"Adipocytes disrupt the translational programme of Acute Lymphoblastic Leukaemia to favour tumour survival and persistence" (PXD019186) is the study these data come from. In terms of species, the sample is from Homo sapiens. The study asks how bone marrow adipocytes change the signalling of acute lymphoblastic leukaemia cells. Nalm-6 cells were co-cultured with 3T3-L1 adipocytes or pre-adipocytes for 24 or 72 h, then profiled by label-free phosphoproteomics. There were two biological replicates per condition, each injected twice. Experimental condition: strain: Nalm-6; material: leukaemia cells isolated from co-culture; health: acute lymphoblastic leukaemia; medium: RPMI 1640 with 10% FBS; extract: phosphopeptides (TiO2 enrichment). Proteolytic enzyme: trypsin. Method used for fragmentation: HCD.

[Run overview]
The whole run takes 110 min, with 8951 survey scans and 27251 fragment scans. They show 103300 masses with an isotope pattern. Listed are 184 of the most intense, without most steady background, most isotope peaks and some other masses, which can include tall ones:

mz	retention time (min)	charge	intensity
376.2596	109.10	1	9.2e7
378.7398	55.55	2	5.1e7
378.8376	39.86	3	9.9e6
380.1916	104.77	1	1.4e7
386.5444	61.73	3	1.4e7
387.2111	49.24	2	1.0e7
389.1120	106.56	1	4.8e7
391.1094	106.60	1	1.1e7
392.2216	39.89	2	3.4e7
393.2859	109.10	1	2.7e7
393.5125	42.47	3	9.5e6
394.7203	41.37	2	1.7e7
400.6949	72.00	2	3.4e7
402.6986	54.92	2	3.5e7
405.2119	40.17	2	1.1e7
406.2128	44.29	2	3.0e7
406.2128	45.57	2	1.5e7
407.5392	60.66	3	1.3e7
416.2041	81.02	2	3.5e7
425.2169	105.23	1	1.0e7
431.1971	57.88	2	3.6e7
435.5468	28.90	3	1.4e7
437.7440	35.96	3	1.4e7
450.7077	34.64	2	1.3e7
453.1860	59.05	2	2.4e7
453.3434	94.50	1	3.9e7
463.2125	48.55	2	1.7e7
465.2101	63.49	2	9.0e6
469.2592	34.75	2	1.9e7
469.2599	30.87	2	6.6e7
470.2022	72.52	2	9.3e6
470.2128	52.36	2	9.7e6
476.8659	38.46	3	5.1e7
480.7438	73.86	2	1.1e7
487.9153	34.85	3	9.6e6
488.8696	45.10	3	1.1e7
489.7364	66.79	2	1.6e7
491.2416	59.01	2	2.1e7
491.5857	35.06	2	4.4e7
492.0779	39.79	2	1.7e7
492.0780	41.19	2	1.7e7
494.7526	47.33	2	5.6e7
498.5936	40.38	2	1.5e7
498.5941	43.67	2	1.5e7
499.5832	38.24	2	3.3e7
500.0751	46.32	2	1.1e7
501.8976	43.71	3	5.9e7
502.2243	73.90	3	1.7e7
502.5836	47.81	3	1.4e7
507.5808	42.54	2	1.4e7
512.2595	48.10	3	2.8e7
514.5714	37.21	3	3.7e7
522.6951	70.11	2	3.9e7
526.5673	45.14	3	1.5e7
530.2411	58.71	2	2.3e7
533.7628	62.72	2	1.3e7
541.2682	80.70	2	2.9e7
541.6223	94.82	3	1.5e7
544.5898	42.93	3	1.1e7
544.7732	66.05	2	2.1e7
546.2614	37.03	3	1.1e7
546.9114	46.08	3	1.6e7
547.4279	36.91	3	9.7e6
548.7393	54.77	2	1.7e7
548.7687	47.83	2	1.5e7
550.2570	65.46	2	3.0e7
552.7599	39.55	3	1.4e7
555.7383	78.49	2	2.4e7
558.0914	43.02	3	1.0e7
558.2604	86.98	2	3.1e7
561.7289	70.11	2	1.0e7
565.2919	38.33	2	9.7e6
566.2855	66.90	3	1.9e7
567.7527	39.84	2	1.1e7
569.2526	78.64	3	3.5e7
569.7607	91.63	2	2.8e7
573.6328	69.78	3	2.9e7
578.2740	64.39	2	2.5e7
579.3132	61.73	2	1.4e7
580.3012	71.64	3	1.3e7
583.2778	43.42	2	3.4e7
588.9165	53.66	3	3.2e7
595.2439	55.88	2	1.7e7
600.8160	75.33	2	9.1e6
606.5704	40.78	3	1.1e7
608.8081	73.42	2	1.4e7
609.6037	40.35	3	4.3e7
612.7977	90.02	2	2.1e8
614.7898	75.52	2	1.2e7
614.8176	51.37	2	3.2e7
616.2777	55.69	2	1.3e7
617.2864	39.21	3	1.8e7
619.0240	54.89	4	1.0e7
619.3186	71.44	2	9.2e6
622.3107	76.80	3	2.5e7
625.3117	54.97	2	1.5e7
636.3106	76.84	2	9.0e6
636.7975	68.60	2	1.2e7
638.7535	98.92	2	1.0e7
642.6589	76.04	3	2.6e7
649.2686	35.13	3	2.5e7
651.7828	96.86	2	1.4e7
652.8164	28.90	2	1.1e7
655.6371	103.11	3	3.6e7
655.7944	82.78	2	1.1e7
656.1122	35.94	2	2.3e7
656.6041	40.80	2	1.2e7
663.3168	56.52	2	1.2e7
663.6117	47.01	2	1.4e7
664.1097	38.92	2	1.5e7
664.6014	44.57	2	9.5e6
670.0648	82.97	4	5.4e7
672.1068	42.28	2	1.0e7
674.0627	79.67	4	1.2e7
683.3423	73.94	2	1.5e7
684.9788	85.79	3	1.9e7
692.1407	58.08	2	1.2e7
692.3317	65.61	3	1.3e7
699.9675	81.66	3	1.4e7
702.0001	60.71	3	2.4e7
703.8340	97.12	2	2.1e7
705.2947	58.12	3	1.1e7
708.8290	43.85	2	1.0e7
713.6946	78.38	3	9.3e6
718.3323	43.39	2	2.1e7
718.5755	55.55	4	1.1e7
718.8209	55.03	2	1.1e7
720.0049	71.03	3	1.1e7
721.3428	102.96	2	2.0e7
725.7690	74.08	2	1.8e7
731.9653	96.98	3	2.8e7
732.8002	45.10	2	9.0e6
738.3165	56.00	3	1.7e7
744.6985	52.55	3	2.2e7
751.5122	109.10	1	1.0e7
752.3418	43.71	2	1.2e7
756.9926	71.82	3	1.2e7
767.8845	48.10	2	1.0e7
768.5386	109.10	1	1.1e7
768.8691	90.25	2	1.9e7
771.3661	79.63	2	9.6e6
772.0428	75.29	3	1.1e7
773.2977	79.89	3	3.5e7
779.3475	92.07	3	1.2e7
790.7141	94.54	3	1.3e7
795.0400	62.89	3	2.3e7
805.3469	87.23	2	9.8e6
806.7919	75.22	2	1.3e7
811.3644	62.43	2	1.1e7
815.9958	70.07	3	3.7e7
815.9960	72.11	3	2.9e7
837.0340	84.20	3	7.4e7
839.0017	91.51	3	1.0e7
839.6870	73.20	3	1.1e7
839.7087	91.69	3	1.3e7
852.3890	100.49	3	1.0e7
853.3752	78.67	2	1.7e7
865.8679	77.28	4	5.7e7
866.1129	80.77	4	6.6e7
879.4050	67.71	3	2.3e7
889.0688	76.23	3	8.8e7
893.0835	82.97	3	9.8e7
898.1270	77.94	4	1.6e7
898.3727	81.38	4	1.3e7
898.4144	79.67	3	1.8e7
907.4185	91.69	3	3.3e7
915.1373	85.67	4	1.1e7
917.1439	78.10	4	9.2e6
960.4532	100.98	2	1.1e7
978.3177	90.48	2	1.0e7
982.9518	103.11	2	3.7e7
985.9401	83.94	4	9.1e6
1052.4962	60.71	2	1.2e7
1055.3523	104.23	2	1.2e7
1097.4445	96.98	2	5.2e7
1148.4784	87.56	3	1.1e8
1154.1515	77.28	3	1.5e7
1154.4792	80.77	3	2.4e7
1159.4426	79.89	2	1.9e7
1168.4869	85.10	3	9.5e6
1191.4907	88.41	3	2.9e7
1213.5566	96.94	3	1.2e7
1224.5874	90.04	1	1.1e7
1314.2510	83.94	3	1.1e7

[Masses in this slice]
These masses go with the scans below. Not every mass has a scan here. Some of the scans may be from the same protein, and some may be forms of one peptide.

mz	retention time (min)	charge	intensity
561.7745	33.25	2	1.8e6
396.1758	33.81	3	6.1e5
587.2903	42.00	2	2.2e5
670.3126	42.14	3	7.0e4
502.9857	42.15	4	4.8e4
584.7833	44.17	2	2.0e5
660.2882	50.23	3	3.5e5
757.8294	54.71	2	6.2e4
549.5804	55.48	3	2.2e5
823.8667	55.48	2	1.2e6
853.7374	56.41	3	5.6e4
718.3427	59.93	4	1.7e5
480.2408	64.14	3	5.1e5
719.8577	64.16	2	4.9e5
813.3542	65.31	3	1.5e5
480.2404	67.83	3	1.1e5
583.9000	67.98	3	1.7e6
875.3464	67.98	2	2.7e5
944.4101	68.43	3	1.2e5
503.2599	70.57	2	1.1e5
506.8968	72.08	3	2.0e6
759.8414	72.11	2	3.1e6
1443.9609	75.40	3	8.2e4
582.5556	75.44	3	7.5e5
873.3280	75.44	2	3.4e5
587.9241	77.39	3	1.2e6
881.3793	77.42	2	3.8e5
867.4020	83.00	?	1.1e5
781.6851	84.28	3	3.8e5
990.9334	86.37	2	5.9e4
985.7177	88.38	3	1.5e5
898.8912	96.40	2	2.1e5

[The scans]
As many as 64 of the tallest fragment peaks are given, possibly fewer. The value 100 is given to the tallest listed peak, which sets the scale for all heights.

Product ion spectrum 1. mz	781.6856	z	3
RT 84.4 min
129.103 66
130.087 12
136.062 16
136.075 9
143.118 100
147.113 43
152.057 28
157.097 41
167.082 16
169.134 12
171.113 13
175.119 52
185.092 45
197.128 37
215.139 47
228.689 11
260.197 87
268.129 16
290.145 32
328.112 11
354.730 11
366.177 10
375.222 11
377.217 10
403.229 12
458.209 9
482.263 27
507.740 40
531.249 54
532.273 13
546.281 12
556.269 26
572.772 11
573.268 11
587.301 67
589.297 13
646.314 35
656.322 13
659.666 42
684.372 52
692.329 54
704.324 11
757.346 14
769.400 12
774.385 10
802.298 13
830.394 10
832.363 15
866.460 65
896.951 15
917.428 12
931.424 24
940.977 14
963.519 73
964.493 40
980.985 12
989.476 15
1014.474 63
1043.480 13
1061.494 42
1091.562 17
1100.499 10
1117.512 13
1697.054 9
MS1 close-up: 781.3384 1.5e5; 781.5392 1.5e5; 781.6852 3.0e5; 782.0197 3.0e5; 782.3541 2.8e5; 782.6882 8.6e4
Assignment: GLPSTSSKEDVT(ph)PPLS(ph)PDDLK - 30%; alternatively GLPS(ph)TSSKEDVTPPLS(ph)PDDLK - 20%; alternatively GLPSTS(ph)SKEDVTPPLS(ph)PDDLK - 20%; alternatively GLPSTSS(ph)KEDVTPPLS(ph)PDDLK - 15%
The peaks do not settle the modification site.
Peak annotations (first sequence):
129.103  y1-H2O
130.087  y1-NH3
143.118  a2
147.113  y1
171.113  b2
260.197  y2
328.112  internal PDD
375.222  y3
482.263  y9-H3PO4++
531.249  y9++
572.772  y10-H3PO4++
587.301  y5
656.322  y6-H3PO4
769.400  y7-H3PO4
866.460  y8-H3PO4
963.519  y9-H3PO4
1043.480  y9-H2O
1061.494  y9

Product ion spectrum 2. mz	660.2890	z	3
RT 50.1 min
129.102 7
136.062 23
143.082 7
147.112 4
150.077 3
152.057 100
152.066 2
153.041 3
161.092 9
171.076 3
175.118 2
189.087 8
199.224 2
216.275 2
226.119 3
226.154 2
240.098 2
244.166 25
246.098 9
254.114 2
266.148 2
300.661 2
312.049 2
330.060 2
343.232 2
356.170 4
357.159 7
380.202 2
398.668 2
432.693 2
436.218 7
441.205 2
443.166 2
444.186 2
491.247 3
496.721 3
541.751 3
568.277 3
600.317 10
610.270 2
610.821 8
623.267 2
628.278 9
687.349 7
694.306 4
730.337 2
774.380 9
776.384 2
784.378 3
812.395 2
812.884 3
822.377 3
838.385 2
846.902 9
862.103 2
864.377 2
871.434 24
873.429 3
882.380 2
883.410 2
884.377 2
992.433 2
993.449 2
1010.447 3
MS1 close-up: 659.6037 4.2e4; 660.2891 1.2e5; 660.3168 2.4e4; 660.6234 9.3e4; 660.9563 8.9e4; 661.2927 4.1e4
Assignment: STS(ph)GPRPGC(cam)QPSSPC(cam)VPK - 98%
Peak annotations:
129.102  y1-H2O
147.112  y1
161.092  a2
171.076  b2-H2O
189.087  b2
226.154  y2-H2O
244.166  y2
300.661  y5++
343.232  y3
357.159  internal PC(cam)V
436.218  y8++
491.247  y9-H2O++
568.277  b6-H3PO4
600.317  y5
628.278  internal PSSPC(cam)V
687.349  y6
774.380  y7
812.395  y15++
846.902  y16-H3PO4++
871.434  y8
882.380  b9-H3PO4
1010.447  b10-H3PO4

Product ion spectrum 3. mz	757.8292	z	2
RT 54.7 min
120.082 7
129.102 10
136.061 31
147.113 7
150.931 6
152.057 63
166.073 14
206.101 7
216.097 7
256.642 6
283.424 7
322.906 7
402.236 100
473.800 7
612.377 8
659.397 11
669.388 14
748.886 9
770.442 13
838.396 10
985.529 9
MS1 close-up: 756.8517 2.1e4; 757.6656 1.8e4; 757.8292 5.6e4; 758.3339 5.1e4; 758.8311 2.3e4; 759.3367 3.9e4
Assignment: TNS(ph)M(ox)GSATGPLPGTK - 85%; alternatively T(ph)NSM(ox)GSATGPLPGTK - 10%; alternatively TNSM(ox)GS(ph)ATGPLPGTK - 5%
The peaks do not settle the modification site.
Peak annotations (first sequence):
129.102  y1-H2O
147.113  y1
216.097  b2
402.236  y4
612.377  y6
669.388  y7
770.442  y8
985.529  y11

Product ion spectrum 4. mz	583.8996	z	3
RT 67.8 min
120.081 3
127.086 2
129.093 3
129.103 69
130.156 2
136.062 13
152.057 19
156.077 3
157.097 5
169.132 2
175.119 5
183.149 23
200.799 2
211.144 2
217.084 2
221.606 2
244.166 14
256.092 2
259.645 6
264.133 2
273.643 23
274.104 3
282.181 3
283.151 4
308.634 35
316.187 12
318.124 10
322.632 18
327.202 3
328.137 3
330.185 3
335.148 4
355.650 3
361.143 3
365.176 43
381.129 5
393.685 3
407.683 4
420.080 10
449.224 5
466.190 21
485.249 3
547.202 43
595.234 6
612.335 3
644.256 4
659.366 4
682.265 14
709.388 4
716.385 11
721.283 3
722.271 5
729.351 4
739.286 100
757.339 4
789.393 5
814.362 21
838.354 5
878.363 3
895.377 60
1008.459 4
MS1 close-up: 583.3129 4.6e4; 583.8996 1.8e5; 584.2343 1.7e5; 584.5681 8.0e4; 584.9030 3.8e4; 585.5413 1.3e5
Assignment: GRS(ph)PS(ph)PIGVGSEMC(cam)R - 99%
Peak annotations:
129.103  internal GV-CO
157.097  internal GV
175.119  y1
183.149  internal PI-CO
211.144  internal PI
217.084  internal SE
274.104  b5-H3PO4++
283.151  b3-H3PO4
318.124  y2-NH3
322.632  b6-H3PO4++
327.202  internal IGVG
335.148  y2
361.143  y6-H2O++
381.129  b3
407.683  b8-H3PO4++
466.190  y3
547.202  b5-H3PO4
595.234  y4
644.256  b6-H3PO4
682.265  y5
721.283  y6-H2O
739.286  y6
757.339  b7-H3PO4
814.362  b8-H3PO4
838.354  y7
895.377  y8
1008.459  y9

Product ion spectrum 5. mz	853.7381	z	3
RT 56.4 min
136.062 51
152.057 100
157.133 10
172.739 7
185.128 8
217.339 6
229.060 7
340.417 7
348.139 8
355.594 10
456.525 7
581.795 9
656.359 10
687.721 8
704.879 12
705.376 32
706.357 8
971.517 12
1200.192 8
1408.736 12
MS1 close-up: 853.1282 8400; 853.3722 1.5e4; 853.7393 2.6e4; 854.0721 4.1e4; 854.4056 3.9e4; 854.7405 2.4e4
Assignment: ALSGTS(ph)PDDVQPGPSVGPPSKDKDK - 40%; alternatively ALS(ph)GTSPDDVQPGPSVGPPSKDKDK - 10%; alternatively ALSGT(ph)SPDDVQPGPSVGPPSKDKDK - 5%
The peaks do not settle the modification site.
Peak annotations (first sequence):
157.133  a2
185.128  b2
656.359  y13++
704.879  y14++
971.517  y9
1408.736  y14

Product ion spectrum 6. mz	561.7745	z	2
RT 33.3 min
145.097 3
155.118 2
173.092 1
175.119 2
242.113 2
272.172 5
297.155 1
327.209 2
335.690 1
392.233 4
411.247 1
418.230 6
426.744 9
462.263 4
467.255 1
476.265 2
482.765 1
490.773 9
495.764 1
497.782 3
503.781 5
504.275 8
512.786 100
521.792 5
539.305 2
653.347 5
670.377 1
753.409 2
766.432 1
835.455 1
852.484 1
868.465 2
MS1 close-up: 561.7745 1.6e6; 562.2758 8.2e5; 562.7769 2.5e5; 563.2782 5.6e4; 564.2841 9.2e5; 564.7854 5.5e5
Assignment: TAS(ph)LNQRPR - 99%
Peak annotations:
145.097  a2
173.092  b2
175.119  y1
242.113  b3-H3PO4
272.172  y2
335.690  y5++
392.233  y6++
411.247  y3-NH3
426.744  y7-H3PO4++
462.263  y8-H3PO4++
512.786  precursor-H3PO4++
539.305  y4-NH3
653.347  y5-NH3
670.377  y5
766.432  y6-NH3
852.484  y7-H3PO4

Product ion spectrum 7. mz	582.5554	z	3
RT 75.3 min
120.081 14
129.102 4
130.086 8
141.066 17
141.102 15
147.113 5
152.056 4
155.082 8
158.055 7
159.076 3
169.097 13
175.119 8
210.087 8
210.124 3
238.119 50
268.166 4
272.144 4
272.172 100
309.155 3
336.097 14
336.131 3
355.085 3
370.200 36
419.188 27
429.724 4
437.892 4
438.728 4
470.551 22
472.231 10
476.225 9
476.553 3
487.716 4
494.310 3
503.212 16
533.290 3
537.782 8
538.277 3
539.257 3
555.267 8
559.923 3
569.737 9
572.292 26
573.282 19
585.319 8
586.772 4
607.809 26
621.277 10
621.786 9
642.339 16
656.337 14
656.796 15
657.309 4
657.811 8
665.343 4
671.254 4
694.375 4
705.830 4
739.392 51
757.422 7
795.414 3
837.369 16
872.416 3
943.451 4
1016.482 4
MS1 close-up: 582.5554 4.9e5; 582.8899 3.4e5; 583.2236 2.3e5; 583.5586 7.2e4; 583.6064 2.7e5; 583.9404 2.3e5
Assignment: S(ph)APAS(ph)PTHPGLMS(ph)PR - 95%
Peak annotations:
141.066  b2-H3PO4
141.102  internal AP-CO
155.082  internal PG
169.097  internal AP
175.119  y1
238.119  b3-H3PO4
268.166  internal PGL
272.172  y2
309.155  b4-H3PO4
336.097  b3
370.200  y7-H3PO4++
419.188  y7++
438.728  y8-H3PO4++
472.231  y4-H3PO4
487.716  y8++
503.212  y13+++
537.782  y10-H3PO4++
585.319  y5-H3PO4
586.772  y10++
621.277  y11-H3PO4++
642.339  y6-H3PO4
656.796  y12-H3PO4++
671.254  internal PAS(ph)PTH
739.392  y7-H3PO4
837.369  y7

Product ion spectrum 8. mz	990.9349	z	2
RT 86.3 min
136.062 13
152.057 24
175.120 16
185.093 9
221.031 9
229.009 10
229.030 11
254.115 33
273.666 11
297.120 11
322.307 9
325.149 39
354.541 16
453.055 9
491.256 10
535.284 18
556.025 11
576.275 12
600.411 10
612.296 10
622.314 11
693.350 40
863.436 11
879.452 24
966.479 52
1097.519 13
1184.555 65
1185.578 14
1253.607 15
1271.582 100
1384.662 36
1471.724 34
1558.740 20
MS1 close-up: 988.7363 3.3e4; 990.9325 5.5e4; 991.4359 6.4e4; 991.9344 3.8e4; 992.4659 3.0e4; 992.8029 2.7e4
Assignment: SPS(ph)ASSLSSMSSVASSVSSR - 60%; alternatively S(ph)PSASSLSSMSSVASSVSSR - 40%
The peaks do not settle the modification site.
Peak annotations (first sequence):
175.120  y1
185.093  b2
254.115  b3-H3PO4
325.149  b4-H3PO4
535.284  y5
612.296  b7-H3PO4
622.314  y6
693.350  y7
879.452  y9
966.479  y10
1097.519  y11
1184.555  y12
1271.582  y13
1384.662  y14
1471.724  y15
1558.740  y16

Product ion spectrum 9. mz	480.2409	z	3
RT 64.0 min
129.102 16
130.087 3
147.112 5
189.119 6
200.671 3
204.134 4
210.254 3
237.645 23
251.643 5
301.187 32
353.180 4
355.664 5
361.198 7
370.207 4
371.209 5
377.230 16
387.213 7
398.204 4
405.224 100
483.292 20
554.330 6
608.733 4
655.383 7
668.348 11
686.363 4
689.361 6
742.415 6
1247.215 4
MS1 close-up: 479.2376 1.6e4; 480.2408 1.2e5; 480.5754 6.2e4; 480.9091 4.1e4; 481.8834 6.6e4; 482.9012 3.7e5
Assignment: RFTPPSTALS(ph)PGK - 99%
Peak annotations:
129.102  y1-H2O
130.087  y1-NH3
147.112  y1
204.134  y2
251.643  b4++
301.187  y3
370.207  y4-H3PO4
377.230  a3
387.213  b3-H2O
405.224  b3
483.292  y5-H3PO4
554.330  y6-H3PO4
655.383  y7-H3PO4
668.348  b6-H2O
686.363  b6
742.415  y8-H3PO4

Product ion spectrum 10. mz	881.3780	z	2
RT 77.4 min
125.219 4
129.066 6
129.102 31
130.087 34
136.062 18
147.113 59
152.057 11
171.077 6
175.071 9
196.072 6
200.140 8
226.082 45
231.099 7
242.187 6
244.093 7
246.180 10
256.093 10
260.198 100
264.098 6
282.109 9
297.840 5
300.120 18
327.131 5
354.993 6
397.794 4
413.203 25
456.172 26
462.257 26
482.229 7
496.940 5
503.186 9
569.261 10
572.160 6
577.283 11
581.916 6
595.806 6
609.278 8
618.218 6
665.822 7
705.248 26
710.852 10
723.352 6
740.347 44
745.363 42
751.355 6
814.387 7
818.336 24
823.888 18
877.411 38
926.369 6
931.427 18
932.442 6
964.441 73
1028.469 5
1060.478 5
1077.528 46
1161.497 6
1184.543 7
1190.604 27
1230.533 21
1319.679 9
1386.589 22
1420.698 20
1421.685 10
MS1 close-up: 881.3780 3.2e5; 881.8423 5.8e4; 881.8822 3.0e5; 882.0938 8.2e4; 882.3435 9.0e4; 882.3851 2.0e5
Assignment: SSS(ph)TELLSHYDSDIK - 90%
Peak annotations:
129.102  y1-H2O
130.087  y1-NH3
147.113  y1
175.071  b2
231.099  internal TE
242.187  y2-H2O
244.093  b3-H3PO4
260.198  y2
462.257  y4
503.186  internal SHYD
572.160  b5
577.283  y5
595.806  y10++
710.852  y12++
740.347  y6
745.363  y13-H3PO4++
877.411  y7
964.441  y8
1077.528  y9
1190.604  y10
1420.698  y12

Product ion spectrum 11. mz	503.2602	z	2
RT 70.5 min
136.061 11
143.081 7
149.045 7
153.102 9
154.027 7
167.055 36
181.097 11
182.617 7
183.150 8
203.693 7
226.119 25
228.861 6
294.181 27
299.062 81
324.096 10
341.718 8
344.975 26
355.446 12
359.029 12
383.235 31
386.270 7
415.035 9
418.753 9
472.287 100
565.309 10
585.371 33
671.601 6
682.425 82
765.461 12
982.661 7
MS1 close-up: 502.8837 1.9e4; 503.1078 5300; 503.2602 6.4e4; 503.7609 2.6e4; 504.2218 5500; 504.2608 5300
Assignment: AAT(ph)PLPSLR - 99%
Peak annotations:
143.081  b2
226.119  b3-H3PO4
324.096  b3
341.718  y6++
383.235  y7-H3PO4++
418.753  y8-H3PO4++
472.287  y4
585.371  y5
682.425  y6
765.461  y7-H3PO4

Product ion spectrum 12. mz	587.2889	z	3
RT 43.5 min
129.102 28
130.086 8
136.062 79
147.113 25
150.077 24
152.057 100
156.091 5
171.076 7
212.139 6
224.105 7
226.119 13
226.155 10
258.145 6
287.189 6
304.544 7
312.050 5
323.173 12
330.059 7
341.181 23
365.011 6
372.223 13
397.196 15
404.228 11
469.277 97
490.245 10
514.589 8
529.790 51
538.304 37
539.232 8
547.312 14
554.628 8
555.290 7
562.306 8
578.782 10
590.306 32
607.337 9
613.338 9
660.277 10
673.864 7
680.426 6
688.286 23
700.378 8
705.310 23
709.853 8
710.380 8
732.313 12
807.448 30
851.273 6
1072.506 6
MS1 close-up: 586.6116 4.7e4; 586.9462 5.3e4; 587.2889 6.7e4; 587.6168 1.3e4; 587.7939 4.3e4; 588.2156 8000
Assignment: no confident match

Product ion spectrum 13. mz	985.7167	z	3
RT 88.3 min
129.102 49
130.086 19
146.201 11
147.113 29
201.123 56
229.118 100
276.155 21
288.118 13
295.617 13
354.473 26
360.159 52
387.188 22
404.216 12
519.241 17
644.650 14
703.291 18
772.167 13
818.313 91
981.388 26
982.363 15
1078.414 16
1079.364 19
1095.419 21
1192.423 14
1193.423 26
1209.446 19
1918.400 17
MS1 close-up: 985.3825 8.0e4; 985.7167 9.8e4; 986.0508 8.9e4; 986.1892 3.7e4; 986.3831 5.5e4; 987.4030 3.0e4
Assignment: VEMMSEAALNGNGDDLNNYDS(ph)DDQEK at M+1 - 90%
Peak annotations:
129.102  y1-H2O
130.086  y1-NH3
147.113  y1
201.123  a2
229.118  b2
276.155  y2
288.118  internal SEA
360.159  b3
387.188  y3-NH3
404.216  y3
519.241  y4
703.291  y6-H3PO4
818.313  y7-H3PO4
981.388  y8-H3PO4
1079.364  y8
1095.419  y9-H3PO4

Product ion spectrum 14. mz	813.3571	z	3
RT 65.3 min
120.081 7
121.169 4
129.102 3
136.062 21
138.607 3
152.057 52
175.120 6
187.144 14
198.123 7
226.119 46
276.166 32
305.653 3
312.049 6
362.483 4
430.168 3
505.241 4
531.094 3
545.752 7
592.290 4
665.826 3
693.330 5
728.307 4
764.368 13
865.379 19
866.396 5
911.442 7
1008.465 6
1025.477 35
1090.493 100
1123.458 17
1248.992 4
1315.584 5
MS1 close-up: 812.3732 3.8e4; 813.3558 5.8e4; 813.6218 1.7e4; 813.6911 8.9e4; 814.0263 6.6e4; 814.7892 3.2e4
Assignment: ASLNHS(ph)TAFNPQPQSQMQDTR - 40%; alternatively AS(ph)LNHSTAFNPQPQSQMQDTR - 30%; alternatively ASLNHST(ph)AFNPQPQSQMQDTR - 15%
The peaks do not settle the modification site.
Peak annotations (first sequence):
120.081  immonium F
175.120  y1
198.123  internal PQ-CO
226.119  internal PQ
276.166  y2
545.752  y9++
592.290  b6-H3PO4
693.330  b7-H3PO4
764.368  b8-H3PO4
865.379  y7
866.396  y15-NH3++
911.442  b9-H3PO4
1025.477  b10-H3PO4
1090.493  y9
1123.458  b10

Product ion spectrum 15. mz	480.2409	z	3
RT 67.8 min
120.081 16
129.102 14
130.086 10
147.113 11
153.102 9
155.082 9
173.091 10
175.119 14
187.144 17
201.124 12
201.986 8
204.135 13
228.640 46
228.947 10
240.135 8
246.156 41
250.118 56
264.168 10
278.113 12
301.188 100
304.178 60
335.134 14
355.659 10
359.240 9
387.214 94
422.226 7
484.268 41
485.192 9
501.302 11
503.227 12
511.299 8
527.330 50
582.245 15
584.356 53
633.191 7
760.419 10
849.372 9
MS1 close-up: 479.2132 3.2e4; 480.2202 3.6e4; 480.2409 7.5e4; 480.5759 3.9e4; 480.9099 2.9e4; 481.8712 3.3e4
Same precursor as scan 9, but 4 min later. A modification may sit on another residue here, which would move the fragments between the two sites. Recurring here: that scan's y1, y2 and y3.
Assignment: RFT(ph)PPSTALSPGK - 99%
Peak annotations:
120.081  immonium F
129.102  y1-H2O
130.086  y1-NH3
147.113  y1
155.082  internal PG
173.091  internal TA
201.124  internal LS
204.135  y2
301.188  y3
304.178  b2
387.214  b3-H3PO4
484.268  b4-H3PO4
485.192  b3
501.302  y5
582.245  b4
760.419  y8
849.372  b7-H2O

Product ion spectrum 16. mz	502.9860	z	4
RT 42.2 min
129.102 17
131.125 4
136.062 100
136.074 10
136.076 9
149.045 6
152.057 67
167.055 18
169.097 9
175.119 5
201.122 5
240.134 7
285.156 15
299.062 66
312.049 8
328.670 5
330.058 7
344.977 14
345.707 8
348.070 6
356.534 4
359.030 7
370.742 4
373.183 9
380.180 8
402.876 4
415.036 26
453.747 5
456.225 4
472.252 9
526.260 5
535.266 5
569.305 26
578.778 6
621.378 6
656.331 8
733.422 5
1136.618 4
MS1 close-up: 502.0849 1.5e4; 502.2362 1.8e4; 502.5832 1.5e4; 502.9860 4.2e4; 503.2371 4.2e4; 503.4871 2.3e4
Assignment: PAAPAAHSAHSASVSPVES(ph)R - 90%
Peak annotations:
169.097  b2
175.119  y1
240.134  b3
285.156  y5-H3PO4++
328.670  y6-H3PO4++
373.183  y3-H3PO4
456.225  b10++
472.252  y4-H3PO4
526.260  b12-H2O++
535.266  b12++
569.305  y5-H3PO4
578.778  b13++
656.331  y6-H3PO4

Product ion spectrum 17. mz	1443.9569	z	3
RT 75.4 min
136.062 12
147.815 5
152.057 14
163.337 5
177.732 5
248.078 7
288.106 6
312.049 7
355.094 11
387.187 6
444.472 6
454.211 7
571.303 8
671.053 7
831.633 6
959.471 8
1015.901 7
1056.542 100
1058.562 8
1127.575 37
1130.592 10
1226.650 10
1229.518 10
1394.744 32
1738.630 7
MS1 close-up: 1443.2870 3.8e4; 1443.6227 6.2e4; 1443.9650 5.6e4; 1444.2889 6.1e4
Assignment: VKLDDDS(ph)DDDEESKEGQESSSSAANTNPAVAPPC(cam)VVVEEK at M+2 - 20%; alternatively VKLDDDSDDDEESKEGQESSSS(ph)AANTNPAVAPPC(cam)VVVEEK at M+2 - 5%; alternatively VKLDDDSDDDEESKEGQES(ph)SSSAANTNPAVAPPC(cam)VVVEEK at M+2 - 5%; alternatively VKLDDDSDDDEESKEGQESS(ph)SSAANTNPAVAPPC(cam)VVVEEK at M+2 - 5%
The peaks do not settle the modification site.
Peak annotations (first sequence):
387.187  y3-H2O
454.211  internal PPC(cam)V
571.303  b5
959.471  y8
1056.542  y9
1127.575  y10
1226.650  y11
1394.744  y13

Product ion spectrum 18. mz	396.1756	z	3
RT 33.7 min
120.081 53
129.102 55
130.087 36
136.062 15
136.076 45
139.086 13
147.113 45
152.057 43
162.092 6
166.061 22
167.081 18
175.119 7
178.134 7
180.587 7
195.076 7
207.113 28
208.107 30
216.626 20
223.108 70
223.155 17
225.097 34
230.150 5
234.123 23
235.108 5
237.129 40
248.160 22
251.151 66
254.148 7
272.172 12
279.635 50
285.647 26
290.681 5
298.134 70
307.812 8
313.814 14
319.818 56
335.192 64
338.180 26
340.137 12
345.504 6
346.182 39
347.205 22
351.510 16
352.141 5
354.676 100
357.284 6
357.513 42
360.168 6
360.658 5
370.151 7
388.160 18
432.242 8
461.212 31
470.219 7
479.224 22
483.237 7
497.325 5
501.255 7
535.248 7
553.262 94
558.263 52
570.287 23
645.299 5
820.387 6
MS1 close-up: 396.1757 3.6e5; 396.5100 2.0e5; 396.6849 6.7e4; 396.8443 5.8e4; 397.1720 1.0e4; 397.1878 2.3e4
Assignment: LHSYSS(ph)PSTK - 60%; alternatively LHSYS(ph)SPSTK - 35%
The peaks do not settle the modification site.
Peak annotations (first sequence):
129.102  y1-H2O
130.087  y1-NH3
136.076  immonium Y
147.113  y1
216.626  y4++
223.155  a2
230.150  y2-H2O
248.160  y2
251.151  b2
335.192  y3
338.180  b3
370.151  internal HSY-H2O
388.160  internal HSY
432.242  y4
483.237  b4-H2O
501.255  b4

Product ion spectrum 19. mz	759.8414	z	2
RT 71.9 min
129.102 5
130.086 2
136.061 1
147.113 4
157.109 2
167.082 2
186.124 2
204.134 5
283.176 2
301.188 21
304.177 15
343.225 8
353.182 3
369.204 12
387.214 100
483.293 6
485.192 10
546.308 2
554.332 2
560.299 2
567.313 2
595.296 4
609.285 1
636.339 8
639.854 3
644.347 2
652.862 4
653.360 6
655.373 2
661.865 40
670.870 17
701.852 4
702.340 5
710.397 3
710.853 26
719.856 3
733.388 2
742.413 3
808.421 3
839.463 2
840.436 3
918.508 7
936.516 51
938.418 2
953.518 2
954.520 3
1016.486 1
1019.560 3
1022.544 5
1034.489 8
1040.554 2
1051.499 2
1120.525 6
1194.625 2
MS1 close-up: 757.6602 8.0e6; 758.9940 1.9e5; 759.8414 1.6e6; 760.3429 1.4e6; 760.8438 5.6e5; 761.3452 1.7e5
Compared with scan 9, this peptide measures about 79.97 Da heavier. Shared peaks include that scan's y1, y2 and y3. Shifted by that mass: scan 9's b3 to 485.192.
Assignment: RFT(ph)PPSTALS(ph)PGK - 99%
Peak annotations:
129.102  y1-H2O
130.086  y1-NH3
147.113  y1
186.124  y2-H2O
204.134  y2
283.176  y3-H2O
301.188  y3
304.177  b2
387.214  b3-H3PO4
483.293  y5-H3PO4
485.192  b3
554.332  y6-H3PO4
567.313  internal PPSTAL
609.285  b11-H3PO4++
655.373  y7-H3PO4
710.853  precursor-H3PO4++
742.413  y8-H3PO4
839.463  y9-H3PO4
840.436  b8-H3PO4
936.516  y10-H3PO4
938.418  b8
953.518  b9-H3PO4
1016.486  y10-H2O
1034.489  y10
1051.499  b9
1120.525  b10-H3PO4

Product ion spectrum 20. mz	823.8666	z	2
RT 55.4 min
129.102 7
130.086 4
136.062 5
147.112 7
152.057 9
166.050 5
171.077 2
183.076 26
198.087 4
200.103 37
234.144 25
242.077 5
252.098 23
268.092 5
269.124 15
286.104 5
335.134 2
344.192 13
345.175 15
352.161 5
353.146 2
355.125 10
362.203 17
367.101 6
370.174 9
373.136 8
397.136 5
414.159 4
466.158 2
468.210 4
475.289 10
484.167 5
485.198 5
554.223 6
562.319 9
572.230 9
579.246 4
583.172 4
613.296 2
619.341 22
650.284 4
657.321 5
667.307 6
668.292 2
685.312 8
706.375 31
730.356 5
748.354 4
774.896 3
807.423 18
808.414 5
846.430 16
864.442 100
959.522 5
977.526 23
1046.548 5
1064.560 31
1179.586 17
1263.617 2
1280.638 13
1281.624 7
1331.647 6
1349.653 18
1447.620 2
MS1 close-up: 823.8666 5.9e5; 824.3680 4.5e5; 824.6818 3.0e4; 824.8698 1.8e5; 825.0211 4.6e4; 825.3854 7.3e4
Assignment: AQS(ph)TDSLGTSGSLQSK - 99%
Peak annotations:
129.102  y1-H2O
130.086  y1-NH3
147.112  y1
183.076  b2-NH3
200.103  b2
234.144  y2
269.124  b3-H3PO4
344.192  y3-H2O
345.175  y3-NH3
362.203  y3
367.101  b3
370.174  b4-H3PO4
475.289  y4
485.198  b5-H3PO4
562.319  y5
572.230  b6-H3PO4
583.172  b5
619.341  y6
685.312  b7-H3PO4
706.375  y7
807.423  y8
846.430  y9-H2O
864.442  y9
959.522  y10-H2O
977.526  y10
1046.548  y11-H2O
1064.560  y11
1179.586  y12
1263.617  y13-NH3
1280.638  y13
1349.653  y14-H3PO4
1447.620  y14

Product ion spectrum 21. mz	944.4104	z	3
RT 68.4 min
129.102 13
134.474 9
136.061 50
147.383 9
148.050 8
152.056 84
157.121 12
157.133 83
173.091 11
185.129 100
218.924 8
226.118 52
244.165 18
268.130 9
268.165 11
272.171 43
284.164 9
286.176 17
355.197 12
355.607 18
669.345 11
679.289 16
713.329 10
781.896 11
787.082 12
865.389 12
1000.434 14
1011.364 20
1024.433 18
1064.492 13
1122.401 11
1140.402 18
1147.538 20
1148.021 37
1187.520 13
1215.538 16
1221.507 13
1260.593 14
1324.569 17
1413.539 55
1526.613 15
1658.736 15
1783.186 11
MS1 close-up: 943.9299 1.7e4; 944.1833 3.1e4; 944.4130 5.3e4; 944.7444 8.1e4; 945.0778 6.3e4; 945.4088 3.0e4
Assignment: LATSSASSQSHTFISSVESEC(cam)HSS(ph)PK - 60%; alternatively LATSSASSQSHTFISSVESEC(cam)HS(ph)SPK - 30%
The peaks do not settle the modification site.
Peak annotations (first sequence):
129.102  y1-H2O
157.133  a2
185.129  b2
244.165  y2
268.165  b3-H2O
286.176  b3
355.197  b4-H2O
1011.364  y8
1122.401  y9-H2O
1140.402  y9
1221.507  y22-NH3++
1413.539  y12
1526.613  y13

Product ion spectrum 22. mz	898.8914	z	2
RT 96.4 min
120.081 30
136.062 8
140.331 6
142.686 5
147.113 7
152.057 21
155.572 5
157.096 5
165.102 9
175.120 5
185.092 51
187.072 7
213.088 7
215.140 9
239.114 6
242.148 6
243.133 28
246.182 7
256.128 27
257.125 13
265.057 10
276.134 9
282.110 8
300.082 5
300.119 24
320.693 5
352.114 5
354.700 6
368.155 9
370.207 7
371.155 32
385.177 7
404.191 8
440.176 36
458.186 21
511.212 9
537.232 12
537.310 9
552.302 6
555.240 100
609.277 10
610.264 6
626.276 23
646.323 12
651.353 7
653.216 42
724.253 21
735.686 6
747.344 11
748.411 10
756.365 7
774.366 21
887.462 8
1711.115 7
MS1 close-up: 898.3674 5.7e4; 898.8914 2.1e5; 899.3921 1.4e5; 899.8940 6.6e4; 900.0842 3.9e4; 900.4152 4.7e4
Assignment: LEFQQQLGEAPSDAS(ph)P - 99%
Peak annotations:
120.081  immonium F
185.092  y2-H3PO4
187.072  internal GE
215.140  a2
242.148  internal QL
243.133  b2
256.128  y3-H3PO4
257.125  internal QQ
265.057  y2-H2O
276.134  internal FQ
282.110  internal PSD-H2O
300.119  internal PSD
370.207  internal QQL
371.155  y4-H3PO4
404.191  internal FQQ
458.186  y5-H3PO4
555.240  y6-H3PO4
626.276  y7-H3PO4
646.323  b5
653.216  y6
724.253  y7
756.365  b6-H2O
774.366  b6
887.462  b7

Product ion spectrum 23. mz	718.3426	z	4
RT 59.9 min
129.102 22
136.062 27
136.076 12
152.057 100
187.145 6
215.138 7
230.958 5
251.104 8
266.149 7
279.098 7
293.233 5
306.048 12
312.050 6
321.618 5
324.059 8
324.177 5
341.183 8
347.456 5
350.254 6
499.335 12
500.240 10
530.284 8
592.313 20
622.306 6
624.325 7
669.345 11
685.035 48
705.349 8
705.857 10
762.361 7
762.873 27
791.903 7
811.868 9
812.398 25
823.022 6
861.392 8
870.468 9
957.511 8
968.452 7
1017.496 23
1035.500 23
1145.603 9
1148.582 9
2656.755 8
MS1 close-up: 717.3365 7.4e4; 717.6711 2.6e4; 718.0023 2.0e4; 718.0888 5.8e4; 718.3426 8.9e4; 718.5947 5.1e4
Assignment: KVTGTEGSSSTLVDYTSTSSTGGS(ph)PVRK at M+1 - 65%; alternatively KVTGTEGSSSTLVDYTSTSS(ph)TGGSPVRK at M+1 - 15%; alternatively KVTGTEGSSSTLVDYTSTSST(ph)GGSPVRK at M+1 - 10%
The peaks do not settle the modification site.
Peak annotations (first sequence):
129.102  y1-H2O
136.076  immonium Y
499.335  y4
624.325  b13++
705.349  y6-H2O
762.361  y7-H2O
762.873  y15-H3PO4++
811.868  y15++
812.398  y16-H3PO4++
861.392  y16++
870.468  y9-H3PO4
957.511  y10-H3PO4
968.452  y9
1017.496  b11-H2O
1035.500  b11
1145.603  y12-H3PO4
1148.582  b12

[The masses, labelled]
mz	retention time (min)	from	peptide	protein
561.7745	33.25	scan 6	TAS(ph)LNQRPR	ABI1
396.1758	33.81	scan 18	LHSYSS(ph)PSTK (site uncertain)	RBM15
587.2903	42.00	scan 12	unassigned	-
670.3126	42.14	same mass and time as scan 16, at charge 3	PAAPAAHSAHSASVSPVES(ph)R	SFSWAP
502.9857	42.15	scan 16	PAAPAAHSAHSASVSPVES(ph)R	SFSWAP
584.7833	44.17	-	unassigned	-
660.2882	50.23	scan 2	STS(ph)GPRPGC(cam)QPSSPC(cam)VPK	TRAFD1
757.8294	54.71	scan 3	TNS(ph)M(ox)GSATGPLPGTK (site uncertain)	ZNF609
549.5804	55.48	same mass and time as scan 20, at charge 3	AQS(ph)TDSLGTSGSLQSK	RABEP1
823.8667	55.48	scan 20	AQS(ph)TDSLGTSGSLQSK	RABEP1
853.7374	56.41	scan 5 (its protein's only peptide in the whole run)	ALSGTS(ph)PDDVQPGPSVGPPSKDKDK (only a guess)	NOSIP, if the peptide is right (rests on one peptide)
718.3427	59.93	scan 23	KVTGTEGSSSTLVDYTSTSSTGGS(ph)PVRK at M+1 (site uncertain)	RBBP6
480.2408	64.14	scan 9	RFTPPSTALS(ph)PGK	RUNX1
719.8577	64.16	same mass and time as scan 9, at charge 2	RFTPPSTALS(ph)PGK	RUNX1
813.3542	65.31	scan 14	ASLNHS(ph)TAFNPQPQSQMQDTR (site uncertain)	RUNX1
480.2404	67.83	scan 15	RFT(ph)PPSTALSPGK	RUNX1
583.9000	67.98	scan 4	GRS(ph)PS(ph)PIGVGSEMC(cam)R	MTCL1
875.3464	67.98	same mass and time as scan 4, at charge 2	GRS(ph)PS(ph)PIGVGSEMC(cam)R	MTCL1
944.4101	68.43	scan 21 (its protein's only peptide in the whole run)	LATSSASSQSHTFISSVESEC(cam)HSS(ph)PK (site uncertain)	MASTL (rests on one peptide)
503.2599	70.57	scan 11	AAT(ph)PLPSLR	TSC22D4
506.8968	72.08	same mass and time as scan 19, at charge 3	RFT(ph)PPSTALS(ph)PGK	RUNX1
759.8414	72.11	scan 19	RFT(ph)PPSTALS(ph)PGK	RUNX1
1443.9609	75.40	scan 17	VKLDDDS(ph)DDDEESKEGQESSSSAANTNPAVAPPC(cam)VVVEEK at M+2 (only a guess)	SFSWAP, if the peptide is right
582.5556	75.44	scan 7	S(ph)APAS(ph)PTHPGLMS(ph)PR	FOXK1
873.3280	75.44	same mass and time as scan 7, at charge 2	S(ph)APAS(ph)PTHPGLMS(ph)PR	FOXK1
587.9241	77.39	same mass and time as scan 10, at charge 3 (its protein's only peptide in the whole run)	SSS(ph)TELLSHYDSDIK	ARHGAP15 (rests on one peptide)
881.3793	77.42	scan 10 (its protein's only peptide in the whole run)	SSS(ph)TELLSHYDSDIK	ARHGAP15 (rests on one peptide)
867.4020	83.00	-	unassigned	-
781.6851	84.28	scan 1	GLPSTSSKEDVT(ph)PPLS(ph)PDDLK (site uncertain)	MTCL1
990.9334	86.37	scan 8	SPS(ph)ASSLSSMSSVASSVSSR (site uncertain)	CLIP1
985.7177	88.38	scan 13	VEMMSEAALNGNGDDLNNYDS(ph)DDQEK at M+1	CLIP1
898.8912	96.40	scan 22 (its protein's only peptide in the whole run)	LEFQQQLGEAPSDAS(ph)P	BBLN (rests on one peptide)

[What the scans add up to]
- Scans 1 and 4: 2 peptides of Microtubule cross-linking factor 1 (MTCL1, Q9Y4B5). These scans cover residues 1406-1426 and 1810-1824 of its 1905 residues.
- Scans 8 and 13: 2 peptides of CAP-Gly domain-containing linker protein 1 (CLIP1, P30622). These scans cover residues 310-329 and 1344-1369 of its 1438 residues.
- Scans 9, 14, 15 and 19: 2 peptides of Runt-related transcription factor 1 (RUNX1, Q01196). These scans cover residues 12-24 and 224-244 of its 453 residues.